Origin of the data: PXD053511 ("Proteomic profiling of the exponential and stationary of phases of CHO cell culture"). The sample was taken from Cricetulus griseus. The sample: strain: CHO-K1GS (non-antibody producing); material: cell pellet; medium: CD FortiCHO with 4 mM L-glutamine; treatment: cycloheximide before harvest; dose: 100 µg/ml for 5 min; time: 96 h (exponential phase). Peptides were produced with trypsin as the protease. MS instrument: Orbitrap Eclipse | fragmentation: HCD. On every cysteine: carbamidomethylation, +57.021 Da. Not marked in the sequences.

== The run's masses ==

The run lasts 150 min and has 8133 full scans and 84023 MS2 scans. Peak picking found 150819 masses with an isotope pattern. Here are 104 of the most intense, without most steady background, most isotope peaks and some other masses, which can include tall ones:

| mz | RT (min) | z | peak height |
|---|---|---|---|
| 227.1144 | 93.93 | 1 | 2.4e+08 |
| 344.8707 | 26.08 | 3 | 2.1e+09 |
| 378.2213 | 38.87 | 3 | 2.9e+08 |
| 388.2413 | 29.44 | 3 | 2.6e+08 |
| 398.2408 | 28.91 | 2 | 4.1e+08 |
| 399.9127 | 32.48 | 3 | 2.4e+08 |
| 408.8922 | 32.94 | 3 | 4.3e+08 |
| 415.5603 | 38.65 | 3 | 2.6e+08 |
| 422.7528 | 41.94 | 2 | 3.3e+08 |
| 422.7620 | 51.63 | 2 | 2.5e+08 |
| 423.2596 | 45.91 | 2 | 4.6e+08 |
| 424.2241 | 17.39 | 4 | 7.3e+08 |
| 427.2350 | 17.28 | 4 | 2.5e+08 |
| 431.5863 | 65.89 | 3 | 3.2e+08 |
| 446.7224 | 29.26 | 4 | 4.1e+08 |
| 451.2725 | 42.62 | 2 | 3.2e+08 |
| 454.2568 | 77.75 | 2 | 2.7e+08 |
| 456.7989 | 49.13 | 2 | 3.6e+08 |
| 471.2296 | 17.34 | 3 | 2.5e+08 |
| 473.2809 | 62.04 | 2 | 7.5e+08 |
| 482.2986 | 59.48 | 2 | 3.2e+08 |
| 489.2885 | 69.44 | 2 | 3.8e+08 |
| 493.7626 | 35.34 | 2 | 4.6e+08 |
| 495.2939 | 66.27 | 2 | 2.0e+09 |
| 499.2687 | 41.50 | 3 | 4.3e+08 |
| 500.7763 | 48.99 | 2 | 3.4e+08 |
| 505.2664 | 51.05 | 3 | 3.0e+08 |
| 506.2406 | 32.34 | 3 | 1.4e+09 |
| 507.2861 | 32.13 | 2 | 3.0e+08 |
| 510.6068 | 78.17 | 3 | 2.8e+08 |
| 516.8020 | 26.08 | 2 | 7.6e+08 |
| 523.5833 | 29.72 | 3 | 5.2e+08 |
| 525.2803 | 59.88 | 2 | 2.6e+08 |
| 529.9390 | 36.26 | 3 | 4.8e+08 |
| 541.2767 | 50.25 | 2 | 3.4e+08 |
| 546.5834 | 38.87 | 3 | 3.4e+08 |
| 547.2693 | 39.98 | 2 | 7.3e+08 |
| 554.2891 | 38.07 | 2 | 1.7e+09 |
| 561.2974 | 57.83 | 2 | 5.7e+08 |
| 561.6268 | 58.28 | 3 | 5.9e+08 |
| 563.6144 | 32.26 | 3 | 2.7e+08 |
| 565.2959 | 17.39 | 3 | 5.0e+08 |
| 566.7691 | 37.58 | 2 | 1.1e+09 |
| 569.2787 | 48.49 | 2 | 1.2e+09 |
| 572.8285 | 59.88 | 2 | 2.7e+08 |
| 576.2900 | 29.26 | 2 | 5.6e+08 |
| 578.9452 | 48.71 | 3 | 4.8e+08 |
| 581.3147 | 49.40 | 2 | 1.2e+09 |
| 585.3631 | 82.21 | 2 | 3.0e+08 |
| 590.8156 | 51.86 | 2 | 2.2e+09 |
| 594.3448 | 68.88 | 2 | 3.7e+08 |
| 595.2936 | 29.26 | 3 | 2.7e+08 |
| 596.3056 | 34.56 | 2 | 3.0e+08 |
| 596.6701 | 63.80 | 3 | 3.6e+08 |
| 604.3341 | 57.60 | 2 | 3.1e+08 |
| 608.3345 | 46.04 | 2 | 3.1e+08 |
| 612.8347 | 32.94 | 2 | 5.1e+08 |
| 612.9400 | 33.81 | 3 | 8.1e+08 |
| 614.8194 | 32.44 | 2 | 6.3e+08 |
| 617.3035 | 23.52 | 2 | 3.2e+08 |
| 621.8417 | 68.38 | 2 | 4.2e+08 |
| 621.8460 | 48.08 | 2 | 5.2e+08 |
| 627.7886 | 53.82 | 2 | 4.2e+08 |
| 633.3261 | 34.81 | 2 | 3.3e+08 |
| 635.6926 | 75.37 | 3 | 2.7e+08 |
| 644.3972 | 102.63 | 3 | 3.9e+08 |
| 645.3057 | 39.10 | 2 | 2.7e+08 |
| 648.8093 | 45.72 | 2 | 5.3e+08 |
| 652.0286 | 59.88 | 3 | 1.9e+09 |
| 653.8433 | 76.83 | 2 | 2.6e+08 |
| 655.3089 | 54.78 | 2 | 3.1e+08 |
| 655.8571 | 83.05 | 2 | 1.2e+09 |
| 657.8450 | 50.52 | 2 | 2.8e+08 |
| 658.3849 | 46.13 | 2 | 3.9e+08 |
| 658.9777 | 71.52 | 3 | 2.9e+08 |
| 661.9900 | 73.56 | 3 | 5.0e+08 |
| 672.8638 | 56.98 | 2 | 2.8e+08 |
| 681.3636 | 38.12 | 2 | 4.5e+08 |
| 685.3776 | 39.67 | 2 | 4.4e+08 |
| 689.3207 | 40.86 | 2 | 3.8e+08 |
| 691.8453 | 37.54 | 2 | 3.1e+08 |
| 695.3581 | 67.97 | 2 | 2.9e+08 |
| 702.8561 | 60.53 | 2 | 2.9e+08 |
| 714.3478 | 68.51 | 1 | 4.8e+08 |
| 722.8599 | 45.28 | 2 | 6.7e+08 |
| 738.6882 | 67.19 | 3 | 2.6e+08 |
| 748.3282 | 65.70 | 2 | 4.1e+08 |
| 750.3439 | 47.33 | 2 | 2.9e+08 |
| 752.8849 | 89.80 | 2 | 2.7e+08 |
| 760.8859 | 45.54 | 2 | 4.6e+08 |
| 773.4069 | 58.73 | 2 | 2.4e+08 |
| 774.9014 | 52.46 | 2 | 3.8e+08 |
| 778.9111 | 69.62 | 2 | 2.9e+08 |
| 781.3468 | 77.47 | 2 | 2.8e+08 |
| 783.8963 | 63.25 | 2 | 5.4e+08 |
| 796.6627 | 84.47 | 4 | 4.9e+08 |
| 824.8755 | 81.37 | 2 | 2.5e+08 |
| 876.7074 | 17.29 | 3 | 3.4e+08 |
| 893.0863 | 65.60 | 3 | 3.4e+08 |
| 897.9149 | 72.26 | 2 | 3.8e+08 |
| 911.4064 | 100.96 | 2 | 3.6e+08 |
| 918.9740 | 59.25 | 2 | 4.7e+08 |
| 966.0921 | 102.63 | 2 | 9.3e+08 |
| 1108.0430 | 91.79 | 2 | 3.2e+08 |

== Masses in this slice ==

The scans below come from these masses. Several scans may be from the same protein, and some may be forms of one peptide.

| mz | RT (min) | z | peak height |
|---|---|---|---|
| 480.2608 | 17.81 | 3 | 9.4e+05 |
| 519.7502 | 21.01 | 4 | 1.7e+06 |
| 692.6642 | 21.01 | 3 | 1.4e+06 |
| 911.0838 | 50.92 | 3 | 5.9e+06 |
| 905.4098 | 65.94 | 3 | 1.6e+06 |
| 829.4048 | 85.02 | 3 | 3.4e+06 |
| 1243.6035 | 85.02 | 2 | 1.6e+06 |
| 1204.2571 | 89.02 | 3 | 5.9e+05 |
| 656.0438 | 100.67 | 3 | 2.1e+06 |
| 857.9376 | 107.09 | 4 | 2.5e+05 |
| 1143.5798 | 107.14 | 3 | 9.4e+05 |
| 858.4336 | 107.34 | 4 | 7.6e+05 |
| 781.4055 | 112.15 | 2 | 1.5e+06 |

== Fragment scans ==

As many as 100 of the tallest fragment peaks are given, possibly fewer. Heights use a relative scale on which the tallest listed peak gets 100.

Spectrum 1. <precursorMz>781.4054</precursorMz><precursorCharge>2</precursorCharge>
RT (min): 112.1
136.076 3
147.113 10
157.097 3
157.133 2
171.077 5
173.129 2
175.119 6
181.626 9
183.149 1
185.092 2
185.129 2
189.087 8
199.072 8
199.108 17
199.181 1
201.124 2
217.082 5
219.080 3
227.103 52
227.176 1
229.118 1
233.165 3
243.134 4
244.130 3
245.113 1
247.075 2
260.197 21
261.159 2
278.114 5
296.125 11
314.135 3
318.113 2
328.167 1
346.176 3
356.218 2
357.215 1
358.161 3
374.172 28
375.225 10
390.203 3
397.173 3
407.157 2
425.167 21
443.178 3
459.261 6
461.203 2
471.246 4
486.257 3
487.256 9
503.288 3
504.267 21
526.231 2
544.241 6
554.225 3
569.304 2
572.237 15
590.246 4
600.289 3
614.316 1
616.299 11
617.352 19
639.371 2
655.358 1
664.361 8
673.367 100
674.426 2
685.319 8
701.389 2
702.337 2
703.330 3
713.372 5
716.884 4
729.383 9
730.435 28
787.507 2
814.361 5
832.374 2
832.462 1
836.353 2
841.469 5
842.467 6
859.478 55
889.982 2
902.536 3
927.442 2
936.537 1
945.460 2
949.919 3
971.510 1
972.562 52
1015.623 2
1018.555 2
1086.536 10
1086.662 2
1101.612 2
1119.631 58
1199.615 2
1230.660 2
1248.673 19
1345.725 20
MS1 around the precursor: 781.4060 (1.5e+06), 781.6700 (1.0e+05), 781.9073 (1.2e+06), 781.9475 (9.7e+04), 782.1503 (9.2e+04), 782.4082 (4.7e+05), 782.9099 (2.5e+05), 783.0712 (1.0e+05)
Peak labels:
  673.367 y11++
  1119.631 y9
  859.478 y7
  227.103 internal PE
  972.562 y8
  730.435 y6
  374.172 internal PEF
  504.267 y4
  425.167 b4-H2O
  260.197 y2
  1345.725 y11
  617.352 y5
  1248.673 y10
  199.108 internal PE-CO
  572.237 b5-H2O
  296.125 b3-H2O
  616.299 internal PEFLE
  375.225 y3
  147.113 y1
  487.256 internal PEFL
  729.383 internal PEFLEL
  199.072 b2-H2O
  189.087 a2
  664.361 y11-H2O++
  685.319 b6-H2O
  217.082 b2
  841.469 y7-H2O
  814.361 b7-H2O
  243.134 internal LE
  716.884 y12++
  471.246 internal LIED
  590.246 b5
  486.257 y4-H2O
  358.161 internal IED
  703.330 b6
  233.165 internal FL-CO
  503.288 internal FLEL
  390.203 internal EFL
  314.135 b3
  443.178 b4
  157.097 internal SP-CO
  945.460 b8
  201.124 internal DL-CO
  1101.612 y9-H2O
  185.092 internal SP
  832.374 b7
  356.218 internal LEL
  261.159 internal FL
  461.203 internal SPEF
  1230.660 y10-H2O
  927.442 b8-H2O
  199.181 internal LI-CO
  229.118 internal DL
  357.215 y3-H2O
  227.176 internal LI
Candidate sequences: {"ESPEFLELIEDLK": 0.99}

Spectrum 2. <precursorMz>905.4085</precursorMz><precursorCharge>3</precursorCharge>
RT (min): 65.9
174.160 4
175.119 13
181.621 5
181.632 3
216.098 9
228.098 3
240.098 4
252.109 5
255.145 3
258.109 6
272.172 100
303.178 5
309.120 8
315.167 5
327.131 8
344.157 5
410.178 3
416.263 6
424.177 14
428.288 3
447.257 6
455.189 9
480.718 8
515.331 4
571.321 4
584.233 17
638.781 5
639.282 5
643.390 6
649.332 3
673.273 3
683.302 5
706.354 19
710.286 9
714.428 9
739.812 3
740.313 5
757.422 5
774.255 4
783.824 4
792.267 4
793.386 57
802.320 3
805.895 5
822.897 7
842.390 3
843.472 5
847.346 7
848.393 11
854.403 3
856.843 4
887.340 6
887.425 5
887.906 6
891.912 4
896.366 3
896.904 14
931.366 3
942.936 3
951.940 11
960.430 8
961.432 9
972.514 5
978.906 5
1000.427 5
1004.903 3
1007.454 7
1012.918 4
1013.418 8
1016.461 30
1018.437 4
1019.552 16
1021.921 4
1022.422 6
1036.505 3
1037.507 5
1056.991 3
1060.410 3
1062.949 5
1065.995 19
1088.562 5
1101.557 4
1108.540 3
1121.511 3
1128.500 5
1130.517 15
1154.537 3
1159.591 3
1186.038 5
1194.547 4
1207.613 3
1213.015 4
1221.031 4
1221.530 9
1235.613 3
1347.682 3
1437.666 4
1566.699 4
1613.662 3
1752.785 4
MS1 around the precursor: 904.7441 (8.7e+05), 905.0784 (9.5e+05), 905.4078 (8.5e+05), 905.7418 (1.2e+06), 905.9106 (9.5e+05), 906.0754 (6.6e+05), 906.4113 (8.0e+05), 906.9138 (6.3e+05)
Peak labels:
  1016.461 y16++
  1065.995 y17++
  584.233 b5
  1130.517 y18++
  175.119 y1
  951.940 y15++
  455.189 b4
  714.428 y6
  309.120 b3-H2O
  327.131 b3
  1007.454 y16-H2O++
  822.897 y13++
  416.263 y3
  643.390 y5
  683.302 b6
  303.178 y2
  843.472 y7
  1186.038 y19-NH3++
  887.425 y14++
  344.157 internal SQQ
  972.514 y8
  515.331 y4
  1101.557 y9
  1194.547 y19++
  1056.991 y17-H2O++
  942.936 y15-H2O++
  1613.662 b13
  1121.511 y18-H2O++
Candidate sequences: {"(-17.03)-QSQQEVEEEEREEEEEAQVIQR": 0.99}
Likely also present: HNNDTQHIWESDSNEFSVIADPR (3+), giving b2 252.109, y2 272.172, y5 571.321, b6 710.286, y7 757.422, b7 847.346, b8 960.430

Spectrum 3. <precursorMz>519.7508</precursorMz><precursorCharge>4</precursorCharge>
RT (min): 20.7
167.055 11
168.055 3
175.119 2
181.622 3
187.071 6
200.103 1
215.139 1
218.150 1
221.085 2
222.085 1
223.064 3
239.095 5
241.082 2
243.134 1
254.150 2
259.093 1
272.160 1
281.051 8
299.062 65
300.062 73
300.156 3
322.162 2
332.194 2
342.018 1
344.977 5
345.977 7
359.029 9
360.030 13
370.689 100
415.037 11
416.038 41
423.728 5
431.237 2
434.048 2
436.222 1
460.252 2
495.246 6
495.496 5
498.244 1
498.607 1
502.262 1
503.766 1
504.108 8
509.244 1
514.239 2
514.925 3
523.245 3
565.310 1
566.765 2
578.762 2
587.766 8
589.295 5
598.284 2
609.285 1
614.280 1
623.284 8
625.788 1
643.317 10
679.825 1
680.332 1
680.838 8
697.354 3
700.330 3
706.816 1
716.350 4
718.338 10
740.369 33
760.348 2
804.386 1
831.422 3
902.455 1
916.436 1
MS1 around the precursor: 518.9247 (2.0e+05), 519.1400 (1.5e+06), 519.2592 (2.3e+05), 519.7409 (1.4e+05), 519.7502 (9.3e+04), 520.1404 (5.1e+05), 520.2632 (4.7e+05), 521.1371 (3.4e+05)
Peak labels:
  718.338 y6
  623.284 b11++
  587.766 b10++
  589.295 y5
  523.245 b9++
  831.422 y7
  700.330 y6-H2O
  460.252 y4
  332.194 y3
  578.762 b10-H2O++
  514.239 b9-H2O++
  680.332 b12++ iso1
  614.280 b11-H2O++
  679.825 b12++
  916.436 b8
  218.150 y2
  902.455 y8
Candidate sequences: {"KKEENSAEEEALEEQNAK": 0.90}

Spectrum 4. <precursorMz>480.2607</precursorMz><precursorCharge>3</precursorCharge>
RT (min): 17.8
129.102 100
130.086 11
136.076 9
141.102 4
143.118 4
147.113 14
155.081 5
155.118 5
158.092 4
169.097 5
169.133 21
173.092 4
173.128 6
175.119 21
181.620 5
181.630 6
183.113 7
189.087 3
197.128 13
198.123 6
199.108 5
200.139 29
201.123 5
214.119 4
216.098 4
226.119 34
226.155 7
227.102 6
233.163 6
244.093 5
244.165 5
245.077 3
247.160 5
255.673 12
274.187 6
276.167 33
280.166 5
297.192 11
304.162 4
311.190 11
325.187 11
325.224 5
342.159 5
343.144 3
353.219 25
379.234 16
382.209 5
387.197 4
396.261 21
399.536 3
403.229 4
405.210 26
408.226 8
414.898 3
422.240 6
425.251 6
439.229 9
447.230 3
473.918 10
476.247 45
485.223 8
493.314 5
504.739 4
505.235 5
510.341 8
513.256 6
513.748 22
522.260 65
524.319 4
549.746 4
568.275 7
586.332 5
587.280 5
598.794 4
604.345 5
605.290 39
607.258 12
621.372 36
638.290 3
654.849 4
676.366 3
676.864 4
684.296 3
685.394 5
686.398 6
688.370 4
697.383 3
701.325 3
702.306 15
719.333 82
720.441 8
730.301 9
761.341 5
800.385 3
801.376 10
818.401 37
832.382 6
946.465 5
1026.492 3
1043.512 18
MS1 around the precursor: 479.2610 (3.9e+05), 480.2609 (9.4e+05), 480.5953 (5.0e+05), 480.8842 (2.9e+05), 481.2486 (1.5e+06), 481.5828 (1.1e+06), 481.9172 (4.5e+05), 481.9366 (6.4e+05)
Peak labels:
  719.333 y6
  522.260 y9++
  476.247 y4
  605.290 y5
  818.401 y7
  621.372 b6
  226.119 internal PQ
  276.167 y2
  200.139 b2
  405.210 y3
  513.748 y9-NH3++
  169.133 internal PV-CO
  396.261 b4
  175.119 y1
  1043.512 y9
  379.234 b4-NH3
  702.306 y6-NH3
  197.128 internal PV
  297.192 b3
  325.187 internal VPQ
  311.190 b6++
  801.376 y7-NH3
  439.229 internal PQVN
  720.441 b7
  568.275 internal PQVNE
  183.113 b2-NH3
  226.155 internal KP
  422.240 internal PVPQ
  513.256 y9-H2O++
  198.123 internal PQ-CO
  244.093 internal NE
  493.314 b5
  280.166 b3-NH3
  946.465 y8
  247.160 b5++
  604.345 b6-NH3
  325.224 internal KPV
  587.280 y5-H2O
  387.197 y3-H2O
  214.119 internal VN
  158.092 y1-NH3
  216.098 internal NE-CO
  1026.492 y9-NH3
  701.325 y6-H2O
  800.385 y7-H2O
Candidate sequences: {"AKPVPQVNEAETR": 0.98}

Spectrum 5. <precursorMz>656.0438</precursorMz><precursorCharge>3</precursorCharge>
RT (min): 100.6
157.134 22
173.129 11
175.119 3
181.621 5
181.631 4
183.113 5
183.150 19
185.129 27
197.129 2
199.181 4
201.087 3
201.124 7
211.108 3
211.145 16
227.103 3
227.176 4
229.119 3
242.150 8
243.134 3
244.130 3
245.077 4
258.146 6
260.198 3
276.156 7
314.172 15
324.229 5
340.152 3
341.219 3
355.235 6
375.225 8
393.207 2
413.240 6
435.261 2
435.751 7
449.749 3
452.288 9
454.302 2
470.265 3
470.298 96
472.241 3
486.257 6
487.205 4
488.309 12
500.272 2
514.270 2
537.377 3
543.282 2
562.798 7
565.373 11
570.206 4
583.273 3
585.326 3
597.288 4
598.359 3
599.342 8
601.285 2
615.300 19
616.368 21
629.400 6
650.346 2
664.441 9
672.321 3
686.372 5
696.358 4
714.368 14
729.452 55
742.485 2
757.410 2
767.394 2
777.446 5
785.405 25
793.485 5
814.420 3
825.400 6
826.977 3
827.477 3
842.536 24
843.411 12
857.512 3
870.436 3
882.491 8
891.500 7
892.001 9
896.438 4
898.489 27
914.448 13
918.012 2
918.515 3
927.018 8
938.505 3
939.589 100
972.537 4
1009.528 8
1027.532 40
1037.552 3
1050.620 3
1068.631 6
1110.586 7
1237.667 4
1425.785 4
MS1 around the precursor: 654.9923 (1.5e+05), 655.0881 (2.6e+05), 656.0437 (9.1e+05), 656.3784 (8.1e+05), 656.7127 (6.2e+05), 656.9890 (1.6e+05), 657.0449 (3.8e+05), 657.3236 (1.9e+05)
Peak labels:
  939.589 y8
  470.298 y8++
  729.452 y6
  1027.532 b9
  898.489 b8
  185.129 b2
  785.405 b7
  842.536 y7
  157.134 a2
  616.368 y5
  183.150 internal PL-CO
  211.145 internal PL
  314.172 b3
  488.309 y4
  565.373 internal PLLQL
  892.001 y15++ iso1
  664.441 internal PLLQLV
  452.288 internal PLLQ
  599.342 y5-NH3
  242.150 internal LQ
  375.225 y3
  882.491 y15-H2O++
  927.018 y16++
  1009.528 b9-H2O
  276.156 y2
  201.124 internal EV-CO
  562.798 b10++
  891.500 y15++
  355.235 internal LLQ
  1068.631 y9
  486.257 internal KDEL
  258.146 y2-H2O
  413.240 b4
  777.446 y13++
  324.229 internal PLL
  199.181 internal LL-CO
  487.205 internal DELE
  227.176 internal LL
  1237.667 b11
  1425.785 y12
  245.077 internal DE
  227.103 internal EP
  918.515 y16-H2O++ iso1
  211.108 internal EV-H2O
  827.477 y14++ iso1
  598.359 y5-H2O
  449.749 b8++
  341.219 internal QLV
  826.977 y14++
  229.119 internal EV
  243.134 internal EL
  201.087 internal AE
  244.130 internal KD
  472.241 internal EVKD
  470.265 internal QLVE
  1050.620 y9-H2O
  767.394 b7-H2O
  918.012 y16-H2O++
  757.410 a7
  393.207 b7++
  454.302 internal LQLV
  514.270 b9++
Candidate sequences: {"LAEVKDELEPLLQLVEK": 0.99}

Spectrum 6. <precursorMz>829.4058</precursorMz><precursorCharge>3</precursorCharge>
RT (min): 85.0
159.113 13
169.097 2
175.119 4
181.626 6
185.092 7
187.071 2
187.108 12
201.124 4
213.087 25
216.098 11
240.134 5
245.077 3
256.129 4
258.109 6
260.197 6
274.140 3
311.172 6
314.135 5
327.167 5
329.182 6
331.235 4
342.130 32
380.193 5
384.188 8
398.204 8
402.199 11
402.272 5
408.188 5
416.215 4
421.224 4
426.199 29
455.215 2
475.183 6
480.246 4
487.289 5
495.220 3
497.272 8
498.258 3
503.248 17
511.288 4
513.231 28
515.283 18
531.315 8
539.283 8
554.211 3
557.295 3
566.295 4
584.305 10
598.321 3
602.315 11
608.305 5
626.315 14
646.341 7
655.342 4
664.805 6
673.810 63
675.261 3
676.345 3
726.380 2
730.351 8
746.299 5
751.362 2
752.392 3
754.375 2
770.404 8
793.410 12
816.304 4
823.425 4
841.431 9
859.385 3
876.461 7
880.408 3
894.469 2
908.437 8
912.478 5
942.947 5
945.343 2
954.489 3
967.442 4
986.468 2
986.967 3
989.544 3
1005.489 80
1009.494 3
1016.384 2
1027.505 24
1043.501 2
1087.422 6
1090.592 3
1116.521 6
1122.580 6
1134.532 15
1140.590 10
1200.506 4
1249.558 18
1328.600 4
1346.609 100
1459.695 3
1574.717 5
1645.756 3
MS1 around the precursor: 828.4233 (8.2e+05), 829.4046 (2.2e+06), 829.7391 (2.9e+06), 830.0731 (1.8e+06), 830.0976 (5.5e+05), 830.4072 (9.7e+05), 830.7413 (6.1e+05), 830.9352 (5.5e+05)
Peak labels:
  1346.609 y12
  1005.489 y9
  673.810 y12++
  342.130 internal PDE
  426.199 internal PAAAD
  213.087 internal PD
  1027.505 b11
  1249.558 y11
  515.283 b5
  503.248 y9++
  1134.532 y10
  159.113 a2
  793.410 y7
  187.108 b2
  602.315 b6
  402.199 b4
  216.098 internal SQ
  584.305 b6-H2O
  1140.590 b12
  908.437 y8
  497.272 b5-H2O
  539.283 internal PAAADL
  770.404 b8
  384.188 b4-H2O
  531.315 y5
  730.351 y13++
  185.092 internal SP
  646.341 y6
  329.182 internal SQI
  1122.580 b12-H2O
  311.172 internal PAAA
  1116.521 y10-H2O
  664.805 y12-H2O++
  475.183 internal PDFD
  260.197 y2
  258.109 internal AAD
  487.289 a5
  402.272 y4
  942.947 y18++
  912.478 b10
  240.134 internal PAA
  1574.717 y14
  327.167 internal SPAA
  1328.600 y12-H2O
  331.235 y3
  823.425 b9-H2O
  416.215 internal SQIS
  256.129 b3-H2O
  201.124 internal IS
  1009.494 b11-H2O
  1459.695 y13
  274.140 b3
  554.211 internal PDEPD
  245.077 internal DE
  986.967 y19++ iso1
  498.258 b5-NH3
  1645.756 y15
  752.392 b8-H2O
  675.261 internal PDFDEA
  187.071 internal AD
  455.215 internal LPDE
  169.097 b2-H2O
  986.468 y19++
  894.469 b10-H2O
Candidate sequences: {"SVSQISPAAADLPDEPDFDEAALK": 0.99}

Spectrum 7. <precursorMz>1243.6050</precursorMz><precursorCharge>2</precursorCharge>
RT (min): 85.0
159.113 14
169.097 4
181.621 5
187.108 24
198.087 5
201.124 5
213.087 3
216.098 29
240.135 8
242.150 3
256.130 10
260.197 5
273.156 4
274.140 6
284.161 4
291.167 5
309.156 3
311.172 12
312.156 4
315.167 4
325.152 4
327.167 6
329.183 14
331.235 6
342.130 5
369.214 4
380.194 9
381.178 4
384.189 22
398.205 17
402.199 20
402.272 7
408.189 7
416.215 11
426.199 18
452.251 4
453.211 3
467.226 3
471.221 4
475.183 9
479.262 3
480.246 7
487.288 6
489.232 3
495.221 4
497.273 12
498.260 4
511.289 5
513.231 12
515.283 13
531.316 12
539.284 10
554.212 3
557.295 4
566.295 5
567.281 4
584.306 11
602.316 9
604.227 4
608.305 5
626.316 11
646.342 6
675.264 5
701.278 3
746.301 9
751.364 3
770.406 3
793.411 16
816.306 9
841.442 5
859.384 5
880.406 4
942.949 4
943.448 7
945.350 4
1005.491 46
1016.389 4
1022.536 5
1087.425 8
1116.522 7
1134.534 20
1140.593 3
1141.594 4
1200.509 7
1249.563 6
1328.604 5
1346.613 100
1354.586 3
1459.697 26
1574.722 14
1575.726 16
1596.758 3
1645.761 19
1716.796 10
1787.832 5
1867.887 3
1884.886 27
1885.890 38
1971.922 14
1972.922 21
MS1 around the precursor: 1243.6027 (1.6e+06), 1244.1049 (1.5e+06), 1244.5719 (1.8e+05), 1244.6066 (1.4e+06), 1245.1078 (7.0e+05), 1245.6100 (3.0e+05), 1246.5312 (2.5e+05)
The same neutral mass as scan 6, at another charge and at about the same time. Shared peaks include scan 6's y9, y10, y11, y12, y13, y14, y15 and y18++.
Peak labels:
  1346.613 y12
  1005.491 y9
  1885.890 y18 iso1
  216.098 internal SQ
  1884.886 y18
  1459.697 y13
  187.108 b2
  384.189 b4-H2O
  1972.922 y19 iso1
  402.199 b4
  1134.534 y10
  1645.761 y15
  426.199 internal PAAAD
  1575.726 y14 iso1
  793.411 y7
  1971.922 y19
  1574.722 y14
  159.113 a2
  329.183 internal SQI
  515.283 b5
  497.273 b5-H2O
  311.172 internal PAAA
  531.316 y5
  584.306 b6-H2O
  416.215 internal SQIS
  256.130 b3-H2O
  539.284 internal PAAADL
  1716.796 y16
  475.183 internal PDFD
  602.316 b6
  240.135 internal PAA
  402.272 y4
  1116.522 y10-H2O
  943.448 y18++ iso1
  331.235 y3
  487.288 a5
  327.167 internal SPAA
  646.342 y6
  1249.563 y11
  274.140 b3
  1787.832 y17
  1328.604 y12-H2O
  260.197 y2
  675.264 internal PDFDEA
  841.442 b9
  201.124 internal IS
  198.087 internal SQ-H2O
  342.130 internal PDE
  369.214 internal ISPA
  604.227 internal PDFDE
  169.097 b2-H2O
  942.949 y18++
  1141.594 b12 iso1
  315.167 internal VSQ
  498.260 b5-NH3
  1140.593 b12
  242.150 internal QI
  554.212 internal PDEPD
  213.087 internal PD
  701.278 internal PDEPDF
  770.406 b8
Candidate sequences: {"SVSQISPAAADLPDEPDFDEAALK": 0.99}

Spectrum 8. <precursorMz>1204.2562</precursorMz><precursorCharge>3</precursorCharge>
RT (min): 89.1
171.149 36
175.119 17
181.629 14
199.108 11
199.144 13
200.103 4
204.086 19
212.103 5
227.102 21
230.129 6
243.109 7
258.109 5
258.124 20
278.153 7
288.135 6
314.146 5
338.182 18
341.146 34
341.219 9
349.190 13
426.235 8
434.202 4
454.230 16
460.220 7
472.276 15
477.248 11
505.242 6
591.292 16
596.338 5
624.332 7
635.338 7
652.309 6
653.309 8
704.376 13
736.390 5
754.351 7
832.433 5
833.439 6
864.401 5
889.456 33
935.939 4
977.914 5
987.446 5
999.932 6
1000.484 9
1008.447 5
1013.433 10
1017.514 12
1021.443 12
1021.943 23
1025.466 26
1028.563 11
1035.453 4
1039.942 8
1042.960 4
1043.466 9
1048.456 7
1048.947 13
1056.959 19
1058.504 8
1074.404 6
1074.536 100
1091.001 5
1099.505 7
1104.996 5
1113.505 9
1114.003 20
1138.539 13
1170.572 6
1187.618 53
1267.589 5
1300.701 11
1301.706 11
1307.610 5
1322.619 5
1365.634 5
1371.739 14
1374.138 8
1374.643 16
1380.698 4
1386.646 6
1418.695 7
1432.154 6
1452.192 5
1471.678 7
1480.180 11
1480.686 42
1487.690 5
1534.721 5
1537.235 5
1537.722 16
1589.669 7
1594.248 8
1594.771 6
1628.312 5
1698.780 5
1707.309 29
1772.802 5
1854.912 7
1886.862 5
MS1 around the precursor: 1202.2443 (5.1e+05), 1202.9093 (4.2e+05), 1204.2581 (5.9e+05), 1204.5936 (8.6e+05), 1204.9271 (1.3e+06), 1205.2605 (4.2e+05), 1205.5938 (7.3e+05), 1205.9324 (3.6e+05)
Peak labels: no ion series assigned
Candidate sequences: no peptide assigned

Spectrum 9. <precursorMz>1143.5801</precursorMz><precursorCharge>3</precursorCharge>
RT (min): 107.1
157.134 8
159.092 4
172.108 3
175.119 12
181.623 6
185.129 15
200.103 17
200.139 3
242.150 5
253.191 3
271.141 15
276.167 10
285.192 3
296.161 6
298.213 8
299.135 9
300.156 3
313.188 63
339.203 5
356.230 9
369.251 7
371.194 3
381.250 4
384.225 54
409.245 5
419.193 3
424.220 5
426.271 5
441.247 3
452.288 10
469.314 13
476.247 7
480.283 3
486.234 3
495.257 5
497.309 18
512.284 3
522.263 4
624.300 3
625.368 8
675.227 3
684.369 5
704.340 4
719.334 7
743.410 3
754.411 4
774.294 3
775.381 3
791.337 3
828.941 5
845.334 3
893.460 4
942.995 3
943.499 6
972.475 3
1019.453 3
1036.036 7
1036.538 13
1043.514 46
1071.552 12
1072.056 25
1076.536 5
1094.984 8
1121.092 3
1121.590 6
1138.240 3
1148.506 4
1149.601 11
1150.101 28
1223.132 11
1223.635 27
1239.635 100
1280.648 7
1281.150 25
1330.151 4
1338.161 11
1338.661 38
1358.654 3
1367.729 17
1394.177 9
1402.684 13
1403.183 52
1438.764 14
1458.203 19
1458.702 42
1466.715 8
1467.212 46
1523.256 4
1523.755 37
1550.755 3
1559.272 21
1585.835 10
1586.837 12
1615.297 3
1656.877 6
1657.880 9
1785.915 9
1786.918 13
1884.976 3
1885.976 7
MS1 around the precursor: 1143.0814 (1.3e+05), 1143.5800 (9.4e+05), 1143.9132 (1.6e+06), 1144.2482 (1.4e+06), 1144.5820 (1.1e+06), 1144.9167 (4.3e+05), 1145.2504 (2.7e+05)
Against scan 4, this peptide measures about 1989.96 Da heavier. Shared peaks include that scan's y1, y2, y4, y6, y9 and y9++.
Peak labels:
  1239.635 y11
  313.188 b3
  384.225 b4
  1043.514 y9
  1458.702 y26-NH3++ iso1
  1150.101 y21++ iso1
  1223.635 y22++ iso1
  1072.056 y19++ iso1
  1458.203 y26-NH3++
  497.309 b5
  200.103 internal AQ
  1367.729 y12
  185.129 b2
  271.141 internal AQA
  1438.764 y13
  1402.684 y25++
  1036.538 y18++ iso1
  469.314 a5
  1786.918 y16 iso1
  1071.552 y19++
  1586.837 y14 iso1
  175.119 y1
  1223.132 y22++
  1149.601 y21++
  1338.161 y24++
  1585.835 y14
  276.167 y2
  356.230 a4
  1394.177 y25-NH3++
  1657.880 y15 iso1
  1785.915 y16
  1466.715 y26++
  625.368 b6
  157.134 a2
  1036.036 y18++
  1885.976 y17 iso1
  1280.648 y23++
  476.247 y4
  719.334 y6
  1656.877 y15
  296.161 b3-NH3
  943.499 y17++ iso1
  1121.590 y20++ iso1
  684.369 y12++
  242.150 internal LQ
  828.941 y15++
  522.263 y9++
  159.092 imm(W)
  893.460 y16++
  1523.256 y27++
  754.411 b7
  285.192 a3
  1884.976 y17
  486.234 internal AWVE
  200.139 internal AK
  371.194 internal LQE
  419.193 internal DFGV
  441.247 internal QALQ
  1358.654 b13
  172.108 internal AQ-CO
  1121.092 y20++
  480.283 b5-NH3
  942.995 y17++
  300.156 internal VEA
Candidate sequences: {"LAQALQEDDFGVAWVEAFAKPVPQVNEAETR": 0.99}

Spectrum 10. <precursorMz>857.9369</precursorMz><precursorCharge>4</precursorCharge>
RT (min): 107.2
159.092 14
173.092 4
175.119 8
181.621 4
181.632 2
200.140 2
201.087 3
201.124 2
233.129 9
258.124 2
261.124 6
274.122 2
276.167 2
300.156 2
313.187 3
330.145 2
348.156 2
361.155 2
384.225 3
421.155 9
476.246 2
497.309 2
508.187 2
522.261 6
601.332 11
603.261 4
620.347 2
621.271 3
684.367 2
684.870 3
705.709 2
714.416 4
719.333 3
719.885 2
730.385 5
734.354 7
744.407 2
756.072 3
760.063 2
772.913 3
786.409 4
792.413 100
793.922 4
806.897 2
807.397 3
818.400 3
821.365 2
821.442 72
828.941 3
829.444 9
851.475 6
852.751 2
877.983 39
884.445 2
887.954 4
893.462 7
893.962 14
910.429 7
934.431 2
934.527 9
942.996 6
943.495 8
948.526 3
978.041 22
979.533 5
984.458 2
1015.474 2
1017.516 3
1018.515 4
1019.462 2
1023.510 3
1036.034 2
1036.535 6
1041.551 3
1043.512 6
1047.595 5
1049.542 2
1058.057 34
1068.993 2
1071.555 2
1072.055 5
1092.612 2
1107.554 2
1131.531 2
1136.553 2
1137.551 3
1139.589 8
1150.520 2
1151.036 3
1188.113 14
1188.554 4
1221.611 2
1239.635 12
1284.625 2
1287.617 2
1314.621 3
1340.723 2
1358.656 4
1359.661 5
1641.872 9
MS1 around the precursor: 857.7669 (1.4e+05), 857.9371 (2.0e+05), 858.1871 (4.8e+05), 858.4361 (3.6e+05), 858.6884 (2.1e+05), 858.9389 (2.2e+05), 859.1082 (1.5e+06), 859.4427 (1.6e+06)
Same neutral mass as scan 9, in a different charge state and at about the same time. The peaks in common include scan 9's y9++, y11, y12++, y15++, y16++, y17++, y18++ and y19++.
Peak labels:
  159.092 imm(W)
  893.962 y16++ iso1
  1239.635 y11
  943.495 y17++ iso1
  175.119 y1
  893.462 y16++
  1043.512 y9
  522.261 y9++
  942.996 y17++
  1359.661 b13 iso1
  1072.055 y19++ iso1
  1188.554 b11
  1358.656 b13
  719.333 y6
  818.400 y7
  313.187 b3
  384.225 b4
  684.870 y12++ iso1
  828.941 y15++
  1287.617 b12
  476.246 y4
  497.309 b5
  1071.555 y19++
  719.885 y13++
  1131.531 b10
  684.367 y12++
  1036.034 y18++
  984.458 b9
  276.167 y2
Candidate sequences: {"LAQALQEDDFGVAWVEAFAKPVPQVNEAETR": 0.99}

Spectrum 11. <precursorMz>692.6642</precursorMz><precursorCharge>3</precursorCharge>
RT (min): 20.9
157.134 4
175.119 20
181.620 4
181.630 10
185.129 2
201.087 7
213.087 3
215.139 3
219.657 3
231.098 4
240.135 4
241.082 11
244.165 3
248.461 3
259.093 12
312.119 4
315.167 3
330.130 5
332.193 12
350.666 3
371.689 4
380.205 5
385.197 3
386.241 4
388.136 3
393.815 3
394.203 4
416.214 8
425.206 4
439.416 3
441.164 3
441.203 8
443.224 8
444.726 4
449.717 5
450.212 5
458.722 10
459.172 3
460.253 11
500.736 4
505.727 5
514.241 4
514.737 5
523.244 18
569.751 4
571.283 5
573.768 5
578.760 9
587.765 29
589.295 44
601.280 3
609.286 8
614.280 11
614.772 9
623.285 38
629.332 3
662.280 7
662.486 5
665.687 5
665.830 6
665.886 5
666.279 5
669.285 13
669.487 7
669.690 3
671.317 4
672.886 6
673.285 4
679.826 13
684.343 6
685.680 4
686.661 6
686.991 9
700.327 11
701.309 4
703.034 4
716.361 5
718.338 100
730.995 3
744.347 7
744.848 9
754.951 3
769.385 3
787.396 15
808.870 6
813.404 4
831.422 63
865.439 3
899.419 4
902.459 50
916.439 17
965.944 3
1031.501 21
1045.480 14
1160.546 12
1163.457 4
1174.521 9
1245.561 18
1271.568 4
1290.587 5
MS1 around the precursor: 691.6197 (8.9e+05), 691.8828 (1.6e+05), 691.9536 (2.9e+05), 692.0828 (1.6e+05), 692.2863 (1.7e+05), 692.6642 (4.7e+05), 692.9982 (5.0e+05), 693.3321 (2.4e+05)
Same neutral mass as scan 3, at another charge and at about the same time. Shared peaks include that scan's b11++, b12++, y3, y4, y5, y6, y7 and y8.
Peak labels:
  718.338 y6
  831.422 y7
  902.459 y8
  589.295 y5
  623.285 b11++
  587.765 b10++
  1031.501 y9
  1245.561 b11
  523.244 b9++
  916.439 b8
  787.396 b7
  1045.480 b9
  679.826 b12++
  259.093 internal EE
  1160.546 y10
  332.193 y3
  614.280 b11-H2O++
  460.253 y4
  241.082 internal EE-H2O
  700.327 y6-H2O
  458.722 b8++
  686.991 precursor-NH3+++
  744.848 b13++ iso1
  578.760 b10-H2O++
  1174.521 b10
  614.772 b11-NH3++
  443.224 y4-NH3
  416.214 y7++
  201.087 internal AE
  744.347 b13++
  686.661 precursor-H2O+++
  808.870 b14++
  330.130 internal AEE
  716.361 b6
  514.737 b9-NH3++
  449.717 b8-H2O++
  571.283 y5-H2O
  450.212 b8-NH3++
  231.098 internal EE-CO
  701.309 y6-NH3
  312.119 internal AEE-H2O
  813.404 y7-H2O
  899.419 b8-NH3
  671.317 b12-NH3++
  386.241 b3
  1271.568 y11-H2O
  394.203 b7++
  514.241 b9-H2O++
  157.134 internal AL-CO
  629.332 b5
  459.172 internal AEEE
  315.167 b5++
  769.385 b7-H2O
  350.666 y6-H2O++
  388.136 internal EEE
  385.197 b7-H2O++
  185.129 internal AL
Candidate sequences: {"KKEENSAEEEALEEQNAK": 0.99}

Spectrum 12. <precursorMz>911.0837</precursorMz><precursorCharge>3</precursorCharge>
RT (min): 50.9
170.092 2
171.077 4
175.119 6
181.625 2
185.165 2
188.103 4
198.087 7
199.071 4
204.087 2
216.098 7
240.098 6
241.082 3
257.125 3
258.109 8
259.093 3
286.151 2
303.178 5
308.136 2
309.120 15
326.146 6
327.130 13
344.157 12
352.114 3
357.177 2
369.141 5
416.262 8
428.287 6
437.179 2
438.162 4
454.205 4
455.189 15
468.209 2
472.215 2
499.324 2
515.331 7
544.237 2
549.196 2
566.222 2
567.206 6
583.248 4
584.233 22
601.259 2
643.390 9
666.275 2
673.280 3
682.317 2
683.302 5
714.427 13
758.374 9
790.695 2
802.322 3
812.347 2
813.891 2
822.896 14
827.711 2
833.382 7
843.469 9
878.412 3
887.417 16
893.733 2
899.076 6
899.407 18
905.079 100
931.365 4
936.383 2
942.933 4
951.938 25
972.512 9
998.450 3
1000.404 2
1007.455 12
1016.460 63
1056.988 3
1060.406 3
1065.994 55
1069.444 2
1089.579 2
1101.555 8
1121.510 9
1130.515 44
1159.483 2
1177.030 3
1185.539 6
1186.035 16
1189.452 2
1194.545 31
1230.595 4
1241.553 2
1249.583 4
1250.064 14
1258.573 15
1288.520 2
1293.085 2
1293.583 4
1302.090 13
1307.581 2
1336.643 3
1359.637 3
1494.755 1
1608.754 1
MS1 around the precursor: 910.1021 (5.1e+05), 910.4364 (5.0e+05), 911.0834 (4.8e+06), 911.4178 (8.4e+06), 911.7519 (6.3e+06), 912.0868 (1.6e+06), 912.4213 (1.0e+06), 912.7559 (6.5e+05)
Compared with scan 2, this peptide measures about 17.03 Da heavier. Recurring here: scan 2's y9, y13++, y14++, y15++, y16++, y17++, y18++ and y19++. Shifted by that mass: that scan's b3 to 344.157, b4 to 472.215, b5 to 601.259.
Peak labels:
  905.079 precursor-H2O+++
  1016.460 y16++
  1065.994 y17++
  1130.515 y18++
  1194.545 y19++
  951.938 y15++
  584.233 b5-NH3
  1186.035 y19-NH3++
  887.417 y14++
  1258.573 y20++
  455.189 b4-NH3
  1250.064 y20-NH3++
  822.896 y13++
  714.427 y6
  1302.090 y21++
  327.130 b3-NH3
  344.157 b3
  1007.455 y16-H2O++
  972.512 y8
  1121.510 y18-H2O++
  643.390 y5
  843.469 y7
  758.374 y12++
  416.262 y3
  258.109 internal QE
  1101.555 y9
  216.098 b2
  515.331 y4
  198.087 b2-H2O
  326.146 b3-H2O
  240.098 internal QE-H2O
  175.119 y1
  1185.539 y19-H2O++
  683.302 b6-NH3
  303.178 y2
  942.933 y15-H2O++
  454.205 b4-H2O
  188.103 a2
  199.071 b2-NH3
  583.248 b5-H2O
  1293.583 y21-NH3++
  1230.595 y10
  257.125 internal QQ
  1056.988 y17-H2O++
  259.093 internal EE
  878.412 y14-H2O++
  1359.637 y11
  241.082 internal EE-H2O
  601.259 b5
  472.215 b4
  813.891 y13-H2O++
  357.177 internal QEV
  1000.404 b16-H2O++
  286.151 y2-NH3
  812.347 b7-NH3
  682.317 b6-H2O
  1293.085 y21-H2O++
  1069.444 b9-H2O
  544.237 internal EEER
  936.383 b15-NH3++
Candidate sequences: {"QSQQEVEEEEREEEEEAQVIQR": 0.99}

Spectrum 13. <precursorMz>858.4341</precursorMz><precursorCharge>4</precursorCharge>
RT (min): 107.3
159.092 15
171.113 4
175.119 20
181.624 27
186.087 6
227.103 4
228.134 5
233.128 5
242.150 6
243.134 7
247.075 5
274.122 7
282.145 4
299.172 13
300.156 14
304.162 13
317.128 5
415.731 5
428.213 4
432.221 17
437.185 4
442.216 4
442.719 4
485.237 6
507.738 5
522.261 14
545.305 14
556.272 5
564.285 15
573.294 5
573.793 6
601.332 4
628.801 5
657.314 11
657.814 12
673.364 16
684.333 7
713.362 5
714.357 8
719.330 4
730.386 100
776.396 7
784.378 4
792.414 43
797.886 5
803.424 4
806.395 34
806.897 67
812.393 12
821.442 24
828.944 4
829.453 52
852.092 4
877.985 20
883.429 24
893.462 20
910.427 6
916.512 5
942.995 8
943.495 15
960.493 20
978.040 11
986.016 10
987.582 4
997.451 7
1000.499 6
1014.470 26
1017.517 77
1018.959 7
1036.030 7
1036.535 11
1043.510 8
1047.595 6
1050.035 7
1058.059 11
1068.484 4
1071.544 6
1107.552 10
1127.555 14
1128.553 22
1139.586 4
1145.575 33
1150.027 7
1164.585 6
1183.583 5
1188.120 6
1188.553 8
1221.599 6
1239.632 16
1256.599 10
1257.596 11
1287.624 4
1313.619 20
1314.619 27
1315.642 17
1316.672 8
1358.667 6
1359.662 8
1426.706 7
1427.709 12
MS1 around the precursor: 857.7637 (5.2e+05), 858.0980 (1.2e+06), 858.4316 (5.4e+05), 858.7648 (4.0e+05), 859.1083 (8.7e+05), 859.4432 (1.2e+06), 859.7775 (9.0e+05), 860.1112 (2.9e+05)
Peak labels:
  175.119 y1
  893.462 y16++
  1239.632 y11
  159.092 imm(W)
  943.495 y17++ iso1
  522.261 y9++
  1036.535 y18++ iso1
  1043.510 y9
  942.995 y17++
  1359.662 b13 iso1
  1188.553 b11
  1036.030 y18++
  1358.667 b13
  1071.544 y19++
  1287.624 b12
  719.330 y6
  828.944 y15++
Candidate sequences: {"LAQALQEDDFGVAWVEAFAKPVPQVNEAETR selected as M+2": 0.80, "LAQALQ(+0.98)EDDFGVAWVEAFAKPVPQVNEAETR selected as M+1": 0.05, "none of these": 0.15}
Either deamidation, or the instrument picked a heavier isotope.

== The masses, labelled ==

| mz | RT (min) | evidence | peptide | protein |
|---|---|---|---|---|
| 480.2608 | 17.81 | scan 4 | AKPVPQVNEAETR | Utp3 |
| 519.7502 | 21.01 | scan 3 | KKEENSAEEEALEEQNAK | Utp3 |
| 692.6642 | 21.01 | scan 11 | KKEENSAEEEALEEQNAK | Utp3 |
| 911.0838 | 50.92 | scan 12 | QSQQEVEEEEREEEEEAQVIQR | Utp3 |
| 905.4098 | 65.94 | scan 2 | (-17.03)-QSQQEVEEEEREEEEEAQVIQR | Utp3 |
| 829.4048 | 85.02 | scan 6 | SVSQISPAAADLPDEPDFDEAALK | Utp3 |
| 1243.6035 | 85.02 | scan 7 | SVSQISPAAADLPDEPDFDEAALK | Utp3 |
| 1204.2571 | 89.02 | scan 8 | unlabelled | - |
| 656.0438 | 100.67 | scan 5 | LAEVKDELEPLLQLVEK | Utp3 |
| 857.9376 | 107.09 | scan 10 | LAQALQEDDFGVAWVEAFAKPVPQVNEAETR | Utp3 |
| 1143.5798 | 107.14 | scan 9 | LAQALQEDDFGVAWVEAFAKPVPQVNEAETR | Utp3 |
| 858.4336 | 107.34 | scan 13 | LAQALQEDDFGVAWVEAFAKPVPQVNEAETR selected as M+2 (uncertain) | Utp3 |
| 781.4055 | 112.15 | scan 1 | ESPEFLELIEDLK | Utp3 |

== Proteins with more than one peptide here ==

- Scans 1, 2, 3, 4, 5, 6, 7, 9, 10, 11, 12 and 13: 7 peptides of Something about silencing protein 10 (Utp3, A0A061IKI3). These scans cover residues 149-170, 172-202, 222-234, 237-253, 350-373 and 387-404 of its 475 residues.